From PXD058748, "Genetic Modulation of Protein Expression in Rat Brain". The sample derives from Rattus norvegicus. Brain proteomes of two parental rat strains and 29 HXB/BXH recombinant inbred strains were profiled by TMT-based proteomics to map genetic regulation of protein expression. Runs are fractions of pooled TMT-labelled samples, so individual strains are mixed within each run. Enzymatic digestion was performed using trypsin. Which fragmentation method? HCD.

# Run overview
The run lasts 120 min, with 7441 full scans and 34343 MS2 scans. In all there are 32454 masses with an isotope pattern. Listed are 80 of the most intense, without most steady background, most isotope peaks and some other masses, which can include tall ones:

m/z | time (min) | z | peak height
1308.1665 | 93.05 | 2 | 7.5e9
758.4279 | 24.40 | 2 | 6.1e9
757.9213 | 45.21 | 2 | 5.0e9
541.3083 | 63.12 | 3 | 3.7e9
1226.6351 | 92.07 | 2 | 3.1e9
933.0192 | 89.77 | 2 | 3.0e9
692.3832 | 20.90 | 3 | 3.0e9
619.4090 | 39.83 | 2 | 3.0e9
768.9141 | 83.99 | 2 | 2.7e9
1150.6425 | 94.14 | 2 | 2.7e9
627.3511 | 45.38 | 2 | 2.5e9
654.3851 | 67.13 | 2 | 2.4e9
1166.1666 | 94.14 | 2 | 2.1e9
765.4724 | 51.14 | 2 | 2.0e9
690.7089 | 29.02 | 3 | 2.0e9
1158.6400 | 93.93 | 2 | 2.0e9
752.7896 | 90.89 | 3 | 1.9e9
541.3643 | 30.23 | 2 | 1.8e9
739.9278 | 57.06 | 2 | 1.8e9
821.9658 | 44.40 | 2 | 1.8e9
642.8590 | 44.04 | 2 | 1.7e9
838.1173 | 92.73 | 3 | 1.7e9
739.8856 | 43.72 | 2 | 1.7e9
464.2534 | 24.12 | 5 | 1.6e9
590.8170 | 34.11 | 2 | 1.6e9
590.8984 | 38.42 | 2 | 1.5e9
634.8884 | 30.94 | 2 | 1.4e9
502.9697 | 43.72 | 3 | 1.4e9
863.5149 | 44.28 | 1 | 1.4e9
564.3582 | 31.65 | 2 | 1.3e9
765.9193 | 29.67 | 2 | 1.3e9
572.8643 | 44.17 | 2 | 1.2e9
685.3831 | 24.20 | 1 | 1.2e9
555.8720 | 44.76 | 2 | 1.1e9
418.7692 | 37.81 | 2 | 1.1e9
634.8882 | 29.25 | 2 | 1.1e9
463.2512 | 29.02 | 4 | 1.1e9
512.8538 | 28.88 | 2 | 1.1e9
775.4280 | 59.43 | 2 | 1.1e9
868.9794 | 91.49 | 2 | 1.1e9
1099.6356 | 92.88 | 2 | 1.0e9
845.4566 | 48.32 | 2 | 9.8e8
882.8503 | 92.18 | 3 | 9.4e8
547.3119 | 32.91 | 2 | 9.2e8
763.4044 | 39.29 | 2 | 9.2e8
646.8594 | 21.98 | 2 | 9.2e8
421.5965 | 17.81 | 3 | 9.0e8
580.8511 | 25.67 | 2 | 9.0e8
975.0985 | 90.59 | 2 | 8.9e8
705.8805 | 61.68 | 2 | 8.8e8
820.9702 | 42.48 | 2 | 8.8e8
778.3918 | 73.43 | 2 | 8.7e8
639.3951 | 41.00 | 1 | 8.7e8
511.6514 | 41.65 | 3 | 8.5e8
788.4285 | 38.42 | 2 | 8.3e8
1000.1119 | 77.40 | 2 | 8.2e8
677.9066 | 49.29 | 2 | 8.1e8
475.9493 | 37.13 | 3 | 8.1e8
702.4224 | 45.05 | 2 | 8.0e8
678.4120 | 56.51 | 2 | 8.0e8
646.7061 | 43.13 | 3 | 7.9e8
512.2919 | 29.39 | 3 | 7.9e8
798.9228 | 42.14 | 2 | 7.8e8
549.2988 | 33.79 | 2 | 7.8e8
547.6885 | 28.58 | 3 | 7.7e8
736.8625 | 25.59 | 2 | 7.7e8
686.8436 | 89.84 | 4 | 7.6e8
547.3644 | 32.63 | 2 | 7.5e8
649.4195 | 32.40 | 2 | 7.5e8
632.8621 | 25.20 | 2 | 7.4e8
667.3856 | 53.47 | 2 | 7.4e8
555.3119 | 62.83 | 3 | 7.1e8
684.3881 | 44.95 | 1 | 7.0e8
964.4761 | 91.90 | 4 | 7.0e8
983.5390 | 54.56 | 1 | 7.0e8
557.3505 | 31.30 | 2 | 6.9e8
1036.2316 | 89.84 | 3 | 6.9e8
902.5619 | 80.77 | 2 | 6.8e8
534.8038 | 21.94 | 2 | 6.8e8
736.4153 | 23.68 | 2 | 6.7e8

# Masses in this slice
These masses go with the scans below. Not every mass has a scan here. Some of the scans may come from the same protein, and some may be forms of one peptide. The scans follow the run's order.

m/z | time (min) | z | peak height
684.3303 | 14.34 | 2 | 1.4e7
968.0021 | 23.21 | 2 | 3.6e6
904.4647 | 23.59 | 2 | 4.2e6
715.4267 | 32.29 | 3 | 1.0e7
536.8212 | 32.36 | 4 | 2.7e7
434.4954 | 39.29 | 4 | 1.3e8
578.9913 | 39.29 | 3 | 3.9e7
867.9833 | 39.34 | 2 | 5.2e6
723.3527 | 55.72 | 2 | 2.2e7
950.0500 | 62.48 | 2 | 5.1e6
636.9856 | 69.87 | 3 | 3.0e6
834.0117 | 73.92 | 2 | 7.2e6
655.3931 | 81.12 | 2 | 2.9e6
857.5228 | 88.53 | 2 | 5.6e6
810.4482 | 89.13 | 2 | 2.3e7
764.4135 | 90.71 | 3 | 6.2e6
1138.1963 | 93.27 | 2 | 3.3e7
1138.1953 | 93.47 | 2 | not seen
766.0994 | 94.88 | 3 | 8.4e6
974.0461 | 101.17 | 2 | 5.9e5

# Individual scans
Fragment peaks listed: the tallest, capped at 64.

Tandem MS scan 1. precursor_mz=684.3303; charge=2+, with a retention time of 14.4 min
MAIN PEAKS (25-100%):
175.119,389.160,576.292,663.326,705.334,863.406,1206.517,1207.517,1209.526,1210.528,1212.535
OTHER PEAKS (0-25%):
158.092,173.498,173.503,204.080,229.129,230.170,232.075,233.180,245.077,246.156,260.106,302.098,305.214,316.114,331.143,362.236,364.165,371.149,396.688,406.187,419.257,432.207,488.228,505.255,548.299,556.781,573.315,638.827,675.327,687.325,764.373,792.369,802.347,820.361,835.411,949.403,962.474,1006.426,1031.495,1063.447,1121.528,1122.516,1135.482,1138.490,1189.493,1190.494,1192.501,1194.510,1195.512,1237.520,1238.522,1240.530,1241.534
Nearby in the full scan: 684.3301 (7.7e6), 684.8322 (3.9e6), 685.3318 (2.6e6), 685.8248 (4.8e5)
Matched peaks:
158.092 y1-NH3
175.119 y1
204.080 internal C[Carbamidomethyl]A-CO
229.129 y2-NH3
232.075 internal C[Carbamidomethyl]A
245.077 internal ED
246.156 y2
260.106 internal VC[Carbamidomethyl]
302.098 internal GED
305.214 whole tag
316.114 internal DEA
331.143 internal AVC[Carbamidomethyl]
362.236 b1
389.160 y3-NH3
406.187 y3
419.257 b2
488.228 y4-NH3
505.255 y4
548.299 b3
576.292 y5
663.326 b4
675.327 p-H2O^2
687.325 y6-H2O
705.334 y6
764.373 a5
792.369 b5
802.347 y7-H2O
820.361 y7
835.411 a6
863.406 b6
949.403 y8
962.474 b7
1006.426 y9
Match: [TMTpro]-GGEDEAVC[Carbamidomethyl]AR, probability 99%
Source protein: Microtubule-associated protein 1S (Map1s, P0C5W1)

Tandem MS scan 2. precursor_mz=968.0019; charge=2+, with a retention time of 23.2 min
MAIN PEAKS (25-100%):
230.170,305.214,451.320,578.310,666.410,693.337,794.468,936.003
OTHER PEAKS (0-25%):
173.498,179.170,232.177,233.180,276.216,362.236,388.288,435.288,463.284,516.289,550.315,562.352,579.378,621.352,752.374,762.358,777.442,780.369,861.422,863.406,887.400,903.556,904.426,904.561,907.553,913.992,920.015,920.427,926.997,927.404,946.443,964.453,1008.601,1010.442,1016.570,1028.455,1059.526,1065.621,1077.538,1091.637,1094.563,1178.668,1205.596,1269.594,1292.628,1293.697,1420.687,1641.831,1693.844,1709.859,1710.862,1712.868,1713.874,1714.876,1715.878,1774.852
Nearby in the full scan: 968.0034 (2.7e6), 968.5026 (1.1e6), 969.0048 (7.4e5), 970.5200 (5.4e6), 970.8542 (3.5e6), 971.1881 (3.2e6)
Matched peaks:
305.214 whole tag
362.236 b1
435.288 a2
451.320 y1
463.284 b2
550.315 a3
562.352 y2-NH3
578.310 b3
579.378 y2
666.410 y3
693.337 b4
752.374 a5
762.358 b5-H2O
777.442 y4-NH3
780.369 b5
794.468 y4
863.406 b6-CH4SO
907.553 y5
927.404 b6
936.003 p-CH4SO^2
964.453 b7-CH4SO
1008.601 y6
1010.442 b7-H2O
1028.455 b7
1077.538 b8-CH4SO
1091.637 y7-CH4SO
1178.668 y8-CH4SO
1205.596 b9-CH4SO
1269.594 b9
1292.628 b10-CH4SO
1293.697 y9-CH4SO
1420.687 b11-CH4SO
Match: [TMTpro]-GTDDSM[Oxidation]TLQSQK[TMTpro], probability 99%
Source protein: 18 kDa Sin3-associated polypeptide (Sap18, A0ABK0LBN4)

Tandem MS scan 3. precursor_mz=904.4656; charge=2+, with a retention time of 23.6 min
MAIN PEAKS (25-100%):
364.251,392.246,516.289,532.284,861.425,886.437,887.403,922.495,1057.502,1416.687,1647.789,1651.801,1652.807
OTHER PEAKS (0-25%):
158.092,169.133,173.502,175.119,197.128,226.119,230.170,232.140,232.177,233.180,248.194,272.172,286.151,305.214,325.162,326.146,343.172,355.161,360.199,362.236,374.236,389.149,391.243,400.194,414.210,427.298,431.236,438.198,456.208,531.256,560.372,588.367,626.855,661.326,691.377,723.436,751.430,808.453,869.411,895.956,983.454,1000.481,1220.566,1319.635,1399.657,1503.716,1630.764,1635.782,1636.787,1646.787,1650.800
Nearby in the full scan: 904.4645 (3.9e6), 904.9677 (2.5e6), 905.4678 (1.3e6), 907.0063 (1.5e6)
Matched peaks:
158.092 y1-NH3
169.133 internal PV-CO
175.119 y1
197.128 internal PV
226.119 internal PQ
232.140 y2
305.214 whole tag
343.172 y3-NH3
355.161 internal PQE
360.199 y3
364.251 a1
392.246 b1
414.210 y4-NH3
431.236 y4
456.208 internal PQET
531.256 internal PVYGN
532.284 y5
560.372 a3
588.367 b3
661.326 y6
723.436 a4
751.430 b4
808.453 b5
869.411 y8-NH3
886.437 y8
895.956 p-NH3^2
922.495 b6
983.454 y9-NH3
1000.481 y9
1057.502 y10
1220.566 y11
1319.635 y12
1399.657 y13-NH3
1416.687 y13
Match: [TMTpro]-SPVYGNPQETAQGR, probability 99%
Source protein: Sorting nexin 25 (Snx25, A0A8I5ZS17)

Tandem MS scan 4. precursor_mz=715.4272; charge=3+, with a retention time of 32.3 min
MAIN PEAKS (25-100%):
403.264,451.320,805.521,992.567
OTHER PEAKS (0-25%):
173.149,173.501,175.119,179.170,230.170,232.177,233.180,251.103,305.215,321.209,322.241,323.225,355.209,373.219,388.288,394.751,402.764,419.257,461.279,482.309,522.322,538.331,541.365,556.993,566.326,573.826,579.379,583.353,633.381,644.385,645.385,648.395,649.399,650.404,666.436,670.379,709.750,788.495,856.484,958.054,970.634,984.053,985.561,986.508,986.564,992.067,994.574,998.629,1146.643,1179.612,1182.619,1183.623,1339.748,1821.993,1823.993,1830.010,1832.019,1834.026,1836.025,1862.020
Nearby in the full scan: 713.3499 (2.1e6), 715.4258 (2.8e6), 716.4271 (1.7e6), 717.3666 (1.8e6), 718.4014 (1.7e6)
Matched peaks:
305.215 whole tag
355.209 internal PTR
394.751 y4-NH3^2
403.264 y4^2
419.257 b1
451.320 y1
538.331 a2
566.326 b2
573.826 y7^2
670.379 b6^2
709.750 p-NH3^3
788.495 y4-NH3
805.521 y4
970.634 a3
998.629 b3
1146.643 y7
1339.748 b6
Match: [TMTpro]-NFK[TMTpro]PEDPTRK[TMTpro], probability 99%
Source protein: Dynamin-3 (Dnm3, Q08877)

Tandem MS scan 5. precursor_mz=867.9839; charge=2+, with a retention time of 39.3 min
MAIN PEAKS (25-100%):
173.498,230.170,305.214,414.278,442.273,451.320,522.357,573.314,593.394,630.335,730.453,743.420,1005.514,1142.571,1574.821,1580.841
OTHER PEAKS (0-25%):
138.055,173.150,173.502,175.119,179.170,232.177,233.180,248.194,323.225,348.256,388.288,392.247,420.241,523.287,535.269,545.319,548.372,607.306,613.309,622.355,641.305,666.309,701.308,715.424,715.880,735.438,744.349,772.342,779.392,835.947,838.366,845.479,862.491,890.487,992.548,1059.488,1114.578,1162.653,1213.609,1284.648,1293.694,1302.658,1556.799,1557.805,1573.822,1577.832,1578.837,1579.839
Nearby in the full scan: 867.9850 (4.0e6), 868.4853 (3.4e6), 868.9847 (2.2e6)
Matched peaks:
305.214 whole tag
414.278 a1
442.273 b1
451.320 y1
522.357 y2
545.319 a2
573.314 b2
593.394 y3
607.306 b8^2
630.335 b3
715.424 a4
730.453 y4
743.420 b4
845.479 y5
862.491 a5
890.487 b5
992.548 y6
1005.514 b6
1114.578 a7
1142.571 b7
1162.653 y8
1213.609 b8
1284.648 b9
1293.694 y9
Match: [TMTpro]-HMGLFDHAAK[TMTpro], probability 99%
Source protein: Isocitrate dehydrogenase [NAD] subunit alpha, mitochondrial (Idh3a, Q99NA5)

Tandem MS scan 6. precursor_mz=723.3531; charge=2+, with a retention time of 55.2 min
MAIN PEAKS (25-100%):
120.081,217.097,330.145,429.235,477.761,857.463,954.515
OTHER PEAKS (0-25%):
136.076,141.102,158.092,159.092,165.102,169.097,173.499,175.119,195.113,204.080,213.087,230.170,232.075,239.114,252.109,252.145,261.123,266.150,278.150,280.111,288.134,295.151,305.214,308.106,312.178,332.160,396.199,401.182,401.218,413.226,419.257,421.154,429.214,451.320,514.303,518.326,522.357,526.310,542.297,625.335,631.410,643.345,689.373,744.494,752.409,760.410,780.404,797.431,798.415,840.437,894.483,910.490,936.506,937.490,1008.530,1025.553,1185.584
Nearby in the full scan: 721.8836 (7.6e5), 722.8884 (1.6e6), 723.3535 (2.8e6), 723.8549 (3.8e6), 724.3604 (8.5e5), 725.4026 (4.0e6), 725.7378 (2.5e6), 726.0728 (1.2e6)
Matched peaks:
120.081 imm(F)
136.076 imm(Y)
141.102 internal AP-CO
158.092 y1-NH3
169.097 internal AP
175.119 y1
195.113 internal PP
204.080 internal C[Carbamidomethyl]A-CO
232.075 internal C[Carbamidomethyl]A
239.114 internal TH
261.123 b2
266.150 internal APP
280.111 internal FC[Carbamidomethyl]-CO
295.151 y2-NH3
308.106 internal FC[Carbamidomethyl]
312.178 y2
332.160 internal PAY
396.199 y3-NH3
413.226 y3
421.154 b3
429.214 internal PPAY
429.235 y7^2
477.761 y8^2
526.310 y4
542.297 internal PPAYL
643.345 internal PPAYLT
689.373 y5
760.410 y6
840.437 y7-NH3
857.463 y7
936.506 y8-H2O
937.490 y8-NH3
954.515 y8
1008.530 y9-NH3
1025.553 y9
1185.584 y10
Match: [Acetyl]-AFC[Carbamidomethyl]APPAYLTHR, probability 99%
Source protein: NADH dehydrogenase [ubiquinone] 1 beta subcomplex subunit 9 (Ndufb9, B5DER0)

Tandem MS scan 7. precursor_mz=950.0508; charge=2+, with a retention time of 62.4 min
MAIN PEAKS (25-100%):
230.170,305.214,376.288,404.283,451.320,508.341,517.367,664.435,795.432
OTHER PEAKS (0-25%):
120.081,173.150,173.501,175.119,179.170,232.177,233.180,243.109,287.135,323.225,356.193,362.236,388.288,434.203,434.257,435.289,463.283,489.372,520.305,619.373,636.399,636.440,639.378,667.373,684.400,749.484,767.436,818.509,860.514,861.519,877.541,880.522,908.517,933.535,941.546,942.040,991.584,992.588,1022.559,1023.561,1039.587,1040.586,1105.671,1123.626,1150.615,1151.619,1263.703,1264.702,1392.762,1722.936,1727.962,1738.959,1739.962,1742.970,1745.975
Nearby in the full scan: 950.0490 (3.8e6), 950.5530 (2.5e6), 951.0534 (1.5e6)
Matched peaks:
120.081 imm(F)
305.214 whole tag
356.193 internal QLN
362.236 b1
434.203 internal TGFQ
435.289 a2
451.320 y1
463.283 b2
508.341 y2
520.305 b3
619.373 y3-NH3
636.399 y3
639.378 a4
667.373 b4
749.484 y4
767.436 a5
795.432 b5
860.514 y5-NH3
877.541 y5
880.522 a6
908.517 b6
941.546 p-NH3^2
991.584 y6
1022.559 b7
1023.561 b7 M+1
1150.615 b8
1263.703 b9
Match: [TMTpro]-GTGFQLNQLQGK[TMTpro], probability 99%
Source protein: Inhibitor of carbonic anhydrase (Inhca, A0ABK0LXQ3)

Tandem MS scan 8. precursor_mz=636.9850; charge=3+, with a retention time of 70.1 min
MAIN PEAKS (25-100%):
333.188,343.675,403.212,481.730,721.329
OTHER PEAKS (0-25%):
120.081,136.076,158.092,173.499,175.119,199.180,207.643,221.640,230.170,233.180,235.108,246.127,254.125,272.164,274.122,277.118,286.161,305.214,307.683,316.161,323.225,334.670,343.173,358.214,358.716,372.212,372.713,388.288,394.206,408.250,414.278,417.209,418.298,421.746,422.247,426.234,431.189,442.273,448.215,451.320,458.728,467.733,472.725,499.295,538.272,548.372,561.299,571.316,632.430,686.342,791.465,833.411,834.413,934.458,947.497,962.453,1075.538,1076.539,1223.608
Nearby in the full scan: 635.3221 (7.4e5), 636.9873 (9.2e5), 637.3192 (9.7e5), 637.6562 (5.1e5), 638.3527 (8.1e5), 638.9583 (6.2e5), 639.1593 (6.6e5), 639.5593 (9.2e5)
Matched peaks:
120.081 imm(F)
158.092 y1-NH3
175.119 y1
221.640 b1^2
246.127 internal LC[Carbamidomethyl]-CO
274.122 internal LC[Carbamidomethyl]
277.118 internal FE
286.161 b2^2
305.214 whole tag
316.161 y3-NH3
333.188 y3
334.670 b3-H2O^2
343.675 b3^2
414.278 a1
417.209 b4^2
431.189 y4-NH3
442.273 b1
448.215 y4
472.725 b5-H2O^2
481.730 b5^2
538.272 b6^2
561.299 y5
571.316 b2
686.342 b3
721.329 y6
833.411 b4
834.413 y7
934.458 a5
947.497 y8
962.453 b5
1075.538 b6
1076.539 y9
1223.608 y10
Match: [TMTpro]-HEDFELLC[Carbamidomethyl]LDGTR, probability 99%
Source protein: Inhibitor of carbonic anhydrase (Inhca, A0ABK0LXQ3)

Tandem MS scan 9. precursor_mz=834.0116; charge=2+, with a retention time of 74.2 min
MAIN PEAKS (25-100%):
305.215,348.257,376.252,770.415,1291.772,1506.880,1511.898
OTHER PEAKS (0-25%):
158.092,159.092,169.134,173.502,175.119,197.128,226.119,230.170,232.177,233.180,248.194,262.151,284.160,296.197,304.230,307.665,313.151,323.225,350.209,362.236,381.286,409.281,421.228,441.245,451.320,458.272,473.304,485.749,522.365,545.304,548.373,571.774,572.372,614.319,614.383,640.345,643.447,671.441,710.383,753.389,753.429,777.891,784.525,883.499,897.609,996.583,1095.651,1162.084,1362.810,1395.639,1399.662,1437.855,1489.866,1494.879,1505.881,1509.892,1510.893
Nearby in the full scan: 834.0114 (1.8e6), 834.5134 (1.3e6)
Matched peaks:
158.092 y1-NH3
169.134 internal PV-CO
175.119 y1
197.128 internal PV
226.119 internal PQ
262.151 y2
284.160 internal SPV
296.197 internal PVV
305.215 whole tag
313.151 internal PQS
348.257 a1
376.252 b1
409.281 internal PVVL
441.245 y4-NH3
458.272 y4
473.304 b2
522.365 internal PVVLI
545.304 y5
572.372 b3
643.447 a4
671.441 b4
753.389 y7-NH3
770.415 y7
784.525 b5
883.499 y8
897.609 b6
996.583 y9
1095.651 y10
1291.772 y12
Match: [TMTpro]-APVVLIPQSPVSR, probability 99%
Source protein: Vacuolar protein sorting 13 homolog A (Vps13a, A0A8I5ZVN0)

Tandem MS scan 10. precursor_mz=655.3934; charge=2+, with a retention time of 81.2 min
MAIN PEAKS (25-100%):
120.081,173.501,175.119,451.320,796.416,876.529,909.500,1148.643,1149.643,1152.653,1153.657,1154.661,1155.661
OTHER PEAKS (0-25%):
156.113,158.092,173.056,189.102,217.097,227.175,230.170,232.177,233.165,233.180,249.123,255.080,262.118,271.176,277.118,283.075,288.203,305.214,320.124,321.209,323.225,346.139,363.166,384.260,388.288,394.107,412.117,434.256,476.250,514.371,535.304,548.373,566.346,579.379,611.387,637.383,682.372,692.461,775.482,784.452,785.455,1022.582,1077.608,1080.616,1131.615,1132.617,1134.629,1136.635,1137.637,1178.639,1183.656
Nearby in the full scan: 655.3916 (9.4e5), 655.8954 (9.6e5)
Matched peaks:
120.081 imm(F)
158.092 y1-NH3
175.119 y1
271.176 y2-NH3
288.203 y2
305.214 whole tag
363.166 internal TFN
384.260 y3-NH3
434.256 b1
476.250 internal TFNL
514.371 y4
535.304 b2
611.387 y5-NH3
682.372 b3
775.482 y6
796.416 b4
876.529 y7
909.500 b5
1022.582 b6
Match: [TMTpro]-ETFNLLLR, probability 99%
Source protein: Dehydrogenase/reductase 13 (Dhrs13, A0ABK0LED0)

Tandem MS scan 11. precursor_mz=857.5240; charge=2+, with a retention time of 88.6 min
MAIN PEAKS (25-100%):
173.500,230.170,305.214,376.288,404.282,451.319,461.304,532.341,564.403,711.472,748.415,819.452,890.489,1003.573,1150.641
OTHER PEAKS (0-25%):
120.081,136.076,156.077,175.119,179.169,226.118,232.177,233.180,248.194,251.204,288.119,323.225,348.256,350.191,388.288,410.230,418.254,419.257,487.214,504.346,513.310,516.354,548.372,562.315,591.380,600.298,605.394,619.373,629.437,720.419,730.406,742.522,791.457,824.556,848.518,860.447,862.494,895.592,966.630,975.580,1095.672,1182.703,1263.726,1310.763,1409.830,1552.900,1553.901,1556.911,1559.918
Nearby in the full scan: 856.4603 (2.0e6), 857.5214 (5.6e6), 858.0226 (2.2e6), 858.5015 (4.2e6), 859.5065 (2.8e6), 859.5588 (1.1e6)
Matched peaks:
120.081 imm(F)
288.119 internal ASE
305.214 whole tag
376.288 a1
404.282 b1
451.319 y1
461.304 b2
504.346 a3
532.341 b3
564.403 y2
591.380 a4
619.373 b4
711.472 y3
720.419 a5
730.406 b5-H2O
748.415 b5
791.457 a6
819.452 b6
824.556 y4
848.518 p-H2O^2
862.494 a7
890.489 b7
895.592 y5
966.630 y6
975.580 a8
1003.573 b8
1095.672 y7
1150.641 b9
1182.703 y8
1263.726 b10
1310.763 y10
Match: [TMTpro]-VGASEAALFLK[TMTpro], probability 99%
Source protein: Epidermal growth factor receptor pathway substrate 15-like 1 (Eps15l1, A0A0G2QC53)

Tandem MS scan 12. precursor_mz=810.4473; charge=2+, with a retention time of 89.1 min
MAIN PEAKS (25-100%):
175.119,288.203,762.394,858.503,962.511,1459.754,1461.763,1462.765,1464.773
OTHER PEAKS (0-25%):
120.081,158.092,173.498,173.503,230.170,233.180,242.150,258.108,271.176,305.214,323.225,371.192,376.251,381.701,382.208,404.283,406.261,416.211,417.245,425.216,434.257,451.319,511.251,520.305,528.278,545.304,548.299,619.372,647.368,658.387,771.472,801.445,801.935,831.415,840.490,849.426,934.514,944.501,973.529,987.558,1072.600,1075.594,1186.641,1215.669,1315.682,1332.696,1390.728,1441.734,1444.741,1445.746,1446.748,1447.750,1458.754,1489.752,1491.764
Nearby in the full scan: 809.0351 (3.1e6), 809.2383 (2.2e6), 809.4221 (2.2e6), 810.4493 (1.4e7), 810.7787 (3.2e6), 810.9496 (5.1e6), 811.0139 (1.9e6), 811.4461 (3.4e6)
Matched peaks:
158.092 y1-NH3
175.119 y1
242.150 internal IQ
258.108 internal QE
271.176 y2-NH3
288.203 y2
305.214 whole tag
371.192 internal IQE
406.261 a1
417.245 y3
434.257 b1
520.305 a2
528.278 y4-NH3
545.304 y4
548.299 b2
619.372 a3
647.368 b3
658.387 y5
762.394 b4
771.472 y6
801.445 p-H2O^2
801.935 p-NH3^2
831.415 b5-H2O
840.490 y7-H2O
849.426 b5
858.503 y7
934.514 a6
944.501 b6-H2O
962.511 b6
973.529 y8
1072.600 y9
1075.594 b7
1186.641 y10
1332.696 b9
Match: [TMTpro]-ENVDSLIQELR, probability 99%
Source protein: Vacuolar protein sorting-associated protein 45 (Vps45, O08700)

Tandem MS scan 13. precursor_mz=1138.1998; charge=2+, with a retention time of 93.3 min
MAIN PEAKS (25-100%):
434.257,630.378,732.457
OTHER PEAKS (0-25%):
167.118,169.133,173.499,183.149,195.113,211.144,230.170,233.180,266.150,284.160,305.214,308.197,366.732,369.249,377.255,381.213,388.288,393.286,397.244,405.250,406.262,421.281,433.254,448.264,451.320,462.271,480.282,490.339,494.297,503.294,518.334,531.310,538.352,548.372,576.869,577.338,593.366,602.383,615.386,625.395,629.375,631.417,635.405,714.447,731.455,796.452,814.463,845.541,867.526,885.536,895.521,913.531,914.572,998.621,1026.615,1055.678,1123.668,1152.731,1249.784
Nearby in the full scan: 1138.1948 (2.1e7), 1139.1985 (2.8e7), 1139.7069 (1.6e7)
Matched peaks:
167.118 internal PP-CO
183.149 internal LP-CO
195.113 internal PP
211.144 internal LP
266.150 internal VPS-H2O
284.160 internal VPS
305.214 whole tag
308.197 internal LPP
381.213 internal PVPS
397.244 internal PSVL
405.250 internal LPPP
406.262 a1
421.281 internal PPLI
434.257 b1
451.320 y1
480.282 internal PVPSV
494.297 internal PSVLP
518.334 internal PPPLI
531.310 b2
538.352 y2
576.869 y8^2
593.366 internal PVPSVL
602.383 a3
615.386 internal PPPLIP
625.395 y9^2
630.378 b3
635.405 y3
714.447 y4-H2O
732.457 y4
796.452 b5-H2O
814.463 b5
845.541 y5
885.536 a6
895.521 b6-H2O
913.531 b6
998.621 a7
1026.615 b7
1055.678 y7
1123.668 b8
1152.731 y8
1249.784 y9
Match: [TMTpro]-EPVPSVLPPPLIPPSK[TMTpro], probability 99%
Source protein: Epidermal growth factor receptor pathway substrate 15-like 1 (Eps15l1, A0A0G2QC53)

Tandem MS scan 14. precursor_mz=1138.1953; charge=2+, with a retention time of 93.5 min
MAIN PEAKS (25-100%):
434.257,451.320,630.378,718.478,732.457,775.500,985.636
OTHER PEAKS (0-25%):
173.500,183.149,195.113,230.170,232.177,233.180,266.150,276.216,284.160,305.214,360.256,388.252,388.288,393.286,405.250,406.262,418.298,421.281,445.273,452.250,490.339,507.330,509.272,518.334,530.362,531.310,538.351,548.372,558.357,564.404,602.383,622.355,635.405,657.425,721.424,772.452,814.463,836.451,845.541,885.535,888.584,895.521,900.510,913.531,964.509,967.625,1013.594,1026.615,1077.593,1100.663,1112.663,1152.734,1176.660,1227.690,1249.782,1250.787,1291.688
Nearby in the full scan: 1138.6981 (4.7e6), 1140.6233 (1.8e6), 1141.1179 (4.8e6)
Same precursor as scan 13 and at about the same time. The peaks in common include that scan's b7, y1, y2, y3, y4, y5, y8 and y9.
Matched peaks:
195.113 internal PP
266.150 internal VPS-H2O
284.160 internal VPS
305.214 whole tag
405.250 internal LPPP
406.262 a1
421.281 internal PPLI
434.257 b1
451.320 y1
518.334 internal PPPLI
531.310 b2
538.351 y2
602.383 a3
630.378 b3
635.405 y3
732.457 y4
814.463 b5
845.541 y5
885.535 a6
895.521 b6-H2O
913.531 b6
1026.615 b7
1152.734 y8
1249.782 y9
1250.787 y9 M+1
Match: [TMTpro]-EPVPSVLPPPLIPPSK[TMTpro], probability 99%
Source protein: Epidermal growth factor receptor pathway substrate 15-like 1 (Eps15l1, A0A0G2QC53)
Looks chimeric with: [TMTpro]-M[Oxidation]GLVDQLVDPLGPGIK[TMTpro] [z=2] - b2 509.272, y2 564.404, b3 622.355, y4 718.478, b4 721.424, y5 775.500, b5 836.451, y6 888.584, b6 964.509, y7 985.636, b7 1077.593, y8 1100.663, b8 1176.660, b9 1291.688

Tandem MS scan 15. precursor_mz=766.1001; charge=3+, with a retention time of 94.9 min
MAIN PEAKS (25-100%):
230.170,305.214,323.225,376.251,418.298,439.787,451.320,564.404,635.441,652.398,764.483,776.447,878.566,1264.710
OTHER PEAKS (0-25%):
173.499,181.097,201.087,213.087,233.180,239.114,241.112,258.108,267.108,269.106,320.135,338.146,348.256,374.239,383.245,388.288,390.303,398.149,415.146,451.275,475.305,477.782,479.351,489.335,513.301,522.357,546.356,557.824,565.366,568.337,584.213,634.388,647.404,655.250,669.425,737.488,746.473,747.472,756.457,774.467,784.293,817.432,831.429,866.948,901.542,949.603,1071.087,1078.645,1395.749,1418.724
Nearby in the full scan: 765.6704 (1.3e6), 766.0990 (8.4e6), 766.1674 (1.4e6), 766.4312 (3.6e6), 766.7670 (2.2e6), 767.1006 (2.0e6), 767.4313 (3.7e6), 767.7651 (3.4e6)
Matched peaks:
201.087 internal AE
239.114 internal HE-CO
241.112 internal MH-CO
258.108 internal AEG
267.108 internal HE
269.106 internal MH
305.214 whole tag
320.135 internal HEA-H2O
338.146 internal HEA
390.303 a1
398.149 internal EMH
418.298 b1
451.275 y5^2
451.320 y1
564.404 y2
565.366 b2
634.388 b3-H2O
635.441 y3
652.398 b3
746.473 y4-H2O
747.472 b4-H2O
764.483 y4
831.429 b12^2
866.948 b13^2
878.566 b5
901.542 y5
949.603 b6
1078.645 b7
1264.710 b9
1395.749 b10
1418.724 y10
Match: [TMTpro]-IFSIIAEGEMHEAIK[TMTpro], probability 99%
Source protein: Importin 5 (Ipo5, A0ABK0LAL4)

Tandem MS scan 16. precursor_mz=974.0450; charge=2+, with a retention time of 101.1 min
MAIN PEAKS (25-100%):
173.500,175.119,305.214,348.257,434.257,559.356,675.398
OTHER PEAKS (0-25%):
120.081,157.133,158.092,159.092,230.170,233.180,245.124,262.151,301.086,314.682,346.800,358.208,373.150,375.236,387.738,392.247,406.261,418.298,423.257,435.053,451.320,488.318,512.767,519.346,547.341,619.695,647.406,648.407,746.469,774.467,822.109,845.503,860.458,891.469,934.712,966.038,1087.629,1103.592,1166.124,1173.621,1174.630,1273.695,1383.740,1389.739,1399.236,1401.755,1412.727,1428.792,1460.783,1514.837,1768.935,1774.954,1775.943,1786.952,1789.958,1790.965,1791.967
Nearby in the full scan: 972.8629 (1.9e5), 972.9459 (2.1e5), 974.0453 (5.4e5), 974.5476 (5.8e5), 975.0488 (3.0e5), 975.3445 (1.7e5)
Matched peaks:
158.092 y1-NH3
159.092 imm(W)
175.119 y1
245.124 y2-NH3
262.151 y2
305.214 whole tag
358.208 y3-NH3
373.150 internal WDA
375.236 y3
406.261 a1
434.257 b1
488.318 y4
519.346 a2
547.341 b2
559.356 y5
647.406 a3
675.398 b3
746.469 a4
774.467 b4
845.503 b5
860.458 y7
1087.629 b7
1173.621 y10
Match: [TMTpro]-ELQVAELWDALLSR, probability 99%
Source protein: Caspase-9 (Casp9, A0A9K3Y7W8)

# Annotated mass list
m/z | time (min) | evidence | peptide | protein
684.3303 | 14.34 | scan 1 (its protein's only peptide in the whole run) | [TMTpro]-GGEDEAVC[Carbamidomethyl]AR | Map1s (rests on one peptide)
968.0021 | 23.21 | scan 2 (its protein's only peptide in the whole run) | [TMTpro]-GTDDSM[Oxidation]TLQSQK[TMTpro] | Sap18 (rests on one peptide)
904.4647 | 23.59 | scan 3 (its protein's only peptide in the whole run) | [TMTpro]-SPVYGNPQETAQGR | Snx25 (rests on one peptide)
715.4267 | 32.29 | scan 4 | [TMTpro]-NFK[TMTpro]PEDPTRK[TMTpro] | Dnm3
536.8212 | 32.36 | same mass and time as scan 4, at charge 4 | [TMTpro]-NFK[TMTpro]PEDPTRK[TMTpro] | Dnm3
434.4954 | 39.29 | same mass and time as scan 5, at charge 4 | [TMTpro]-HMGLFDHAAK[TMTpro] | Idh3a
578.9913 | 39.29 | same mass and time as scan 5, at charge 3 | [TMTpro]-HMGLFDHAAK[TMTpro] | Idh3a
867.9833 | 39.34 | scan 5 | [TMTpro]-HMGLFDHAAK[TMTpro] | Idh3a
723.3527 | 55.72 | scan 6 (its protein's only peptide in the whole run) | [Acetyl]-AFC[Carbamidomethyl]APPAYLTHR | Ndufb9 (rests on one peptide)
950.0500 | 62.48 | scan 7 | [TMTpro]-GTGFQLNQLQGK[TMTpro] | Inhca
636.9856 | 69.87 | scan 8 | [TMTpro]-HEDFELLC[Carbamidomethyl]LDGTR | Inhca
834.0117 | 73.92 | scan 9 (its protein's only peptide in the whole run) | [TMTpro]-APVVLIPQSPVSR | Vps13a (rests on one peptide)
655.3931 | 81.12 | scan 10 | [TMTpro]-ETFNLLLR | Dhrs13
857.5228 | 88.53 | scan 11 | [TMTpro]-VGASEAALFLK[TMTpro] | Eps15l1
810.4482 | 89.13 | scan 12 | [TMTpro]-ENVDSLIQELR | Vps45
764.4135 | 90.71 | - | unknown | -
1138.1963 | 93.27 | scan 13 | [TMTpro]-EPVPSVLPPPLIPPSK[TMTpro] | Eps15l1
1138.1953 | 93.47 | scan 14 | [TMTpro]-EPVPSVLPPPLIPPSK[TMTpro] | Eps15l1
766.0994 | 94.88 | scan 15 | [TMTpro]-IFSIIAEGEMHEAIK[TMTpro] | Ipo5
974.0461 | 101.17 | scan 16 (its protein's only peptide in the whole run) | [TMTpro]-ELQVAELWDALLSR | Casp9 (rests on one peptide)

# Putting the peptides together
- Scans 7 and 8: 2 peptides of Inhibitor of carbonic anhydrase (Inhca, A0ABK0LXQ3). These scans cover residues 231-242 and 686-698 of its 808 residues.
- Scans 11, 13 and 14: 2 peptides of Epidermal growth factor receptor pathway substrate 15-like 1 (Eps15l1, A0A0G2QC53). These scans cover residues 34-44 and 198-213 of its 878 residues.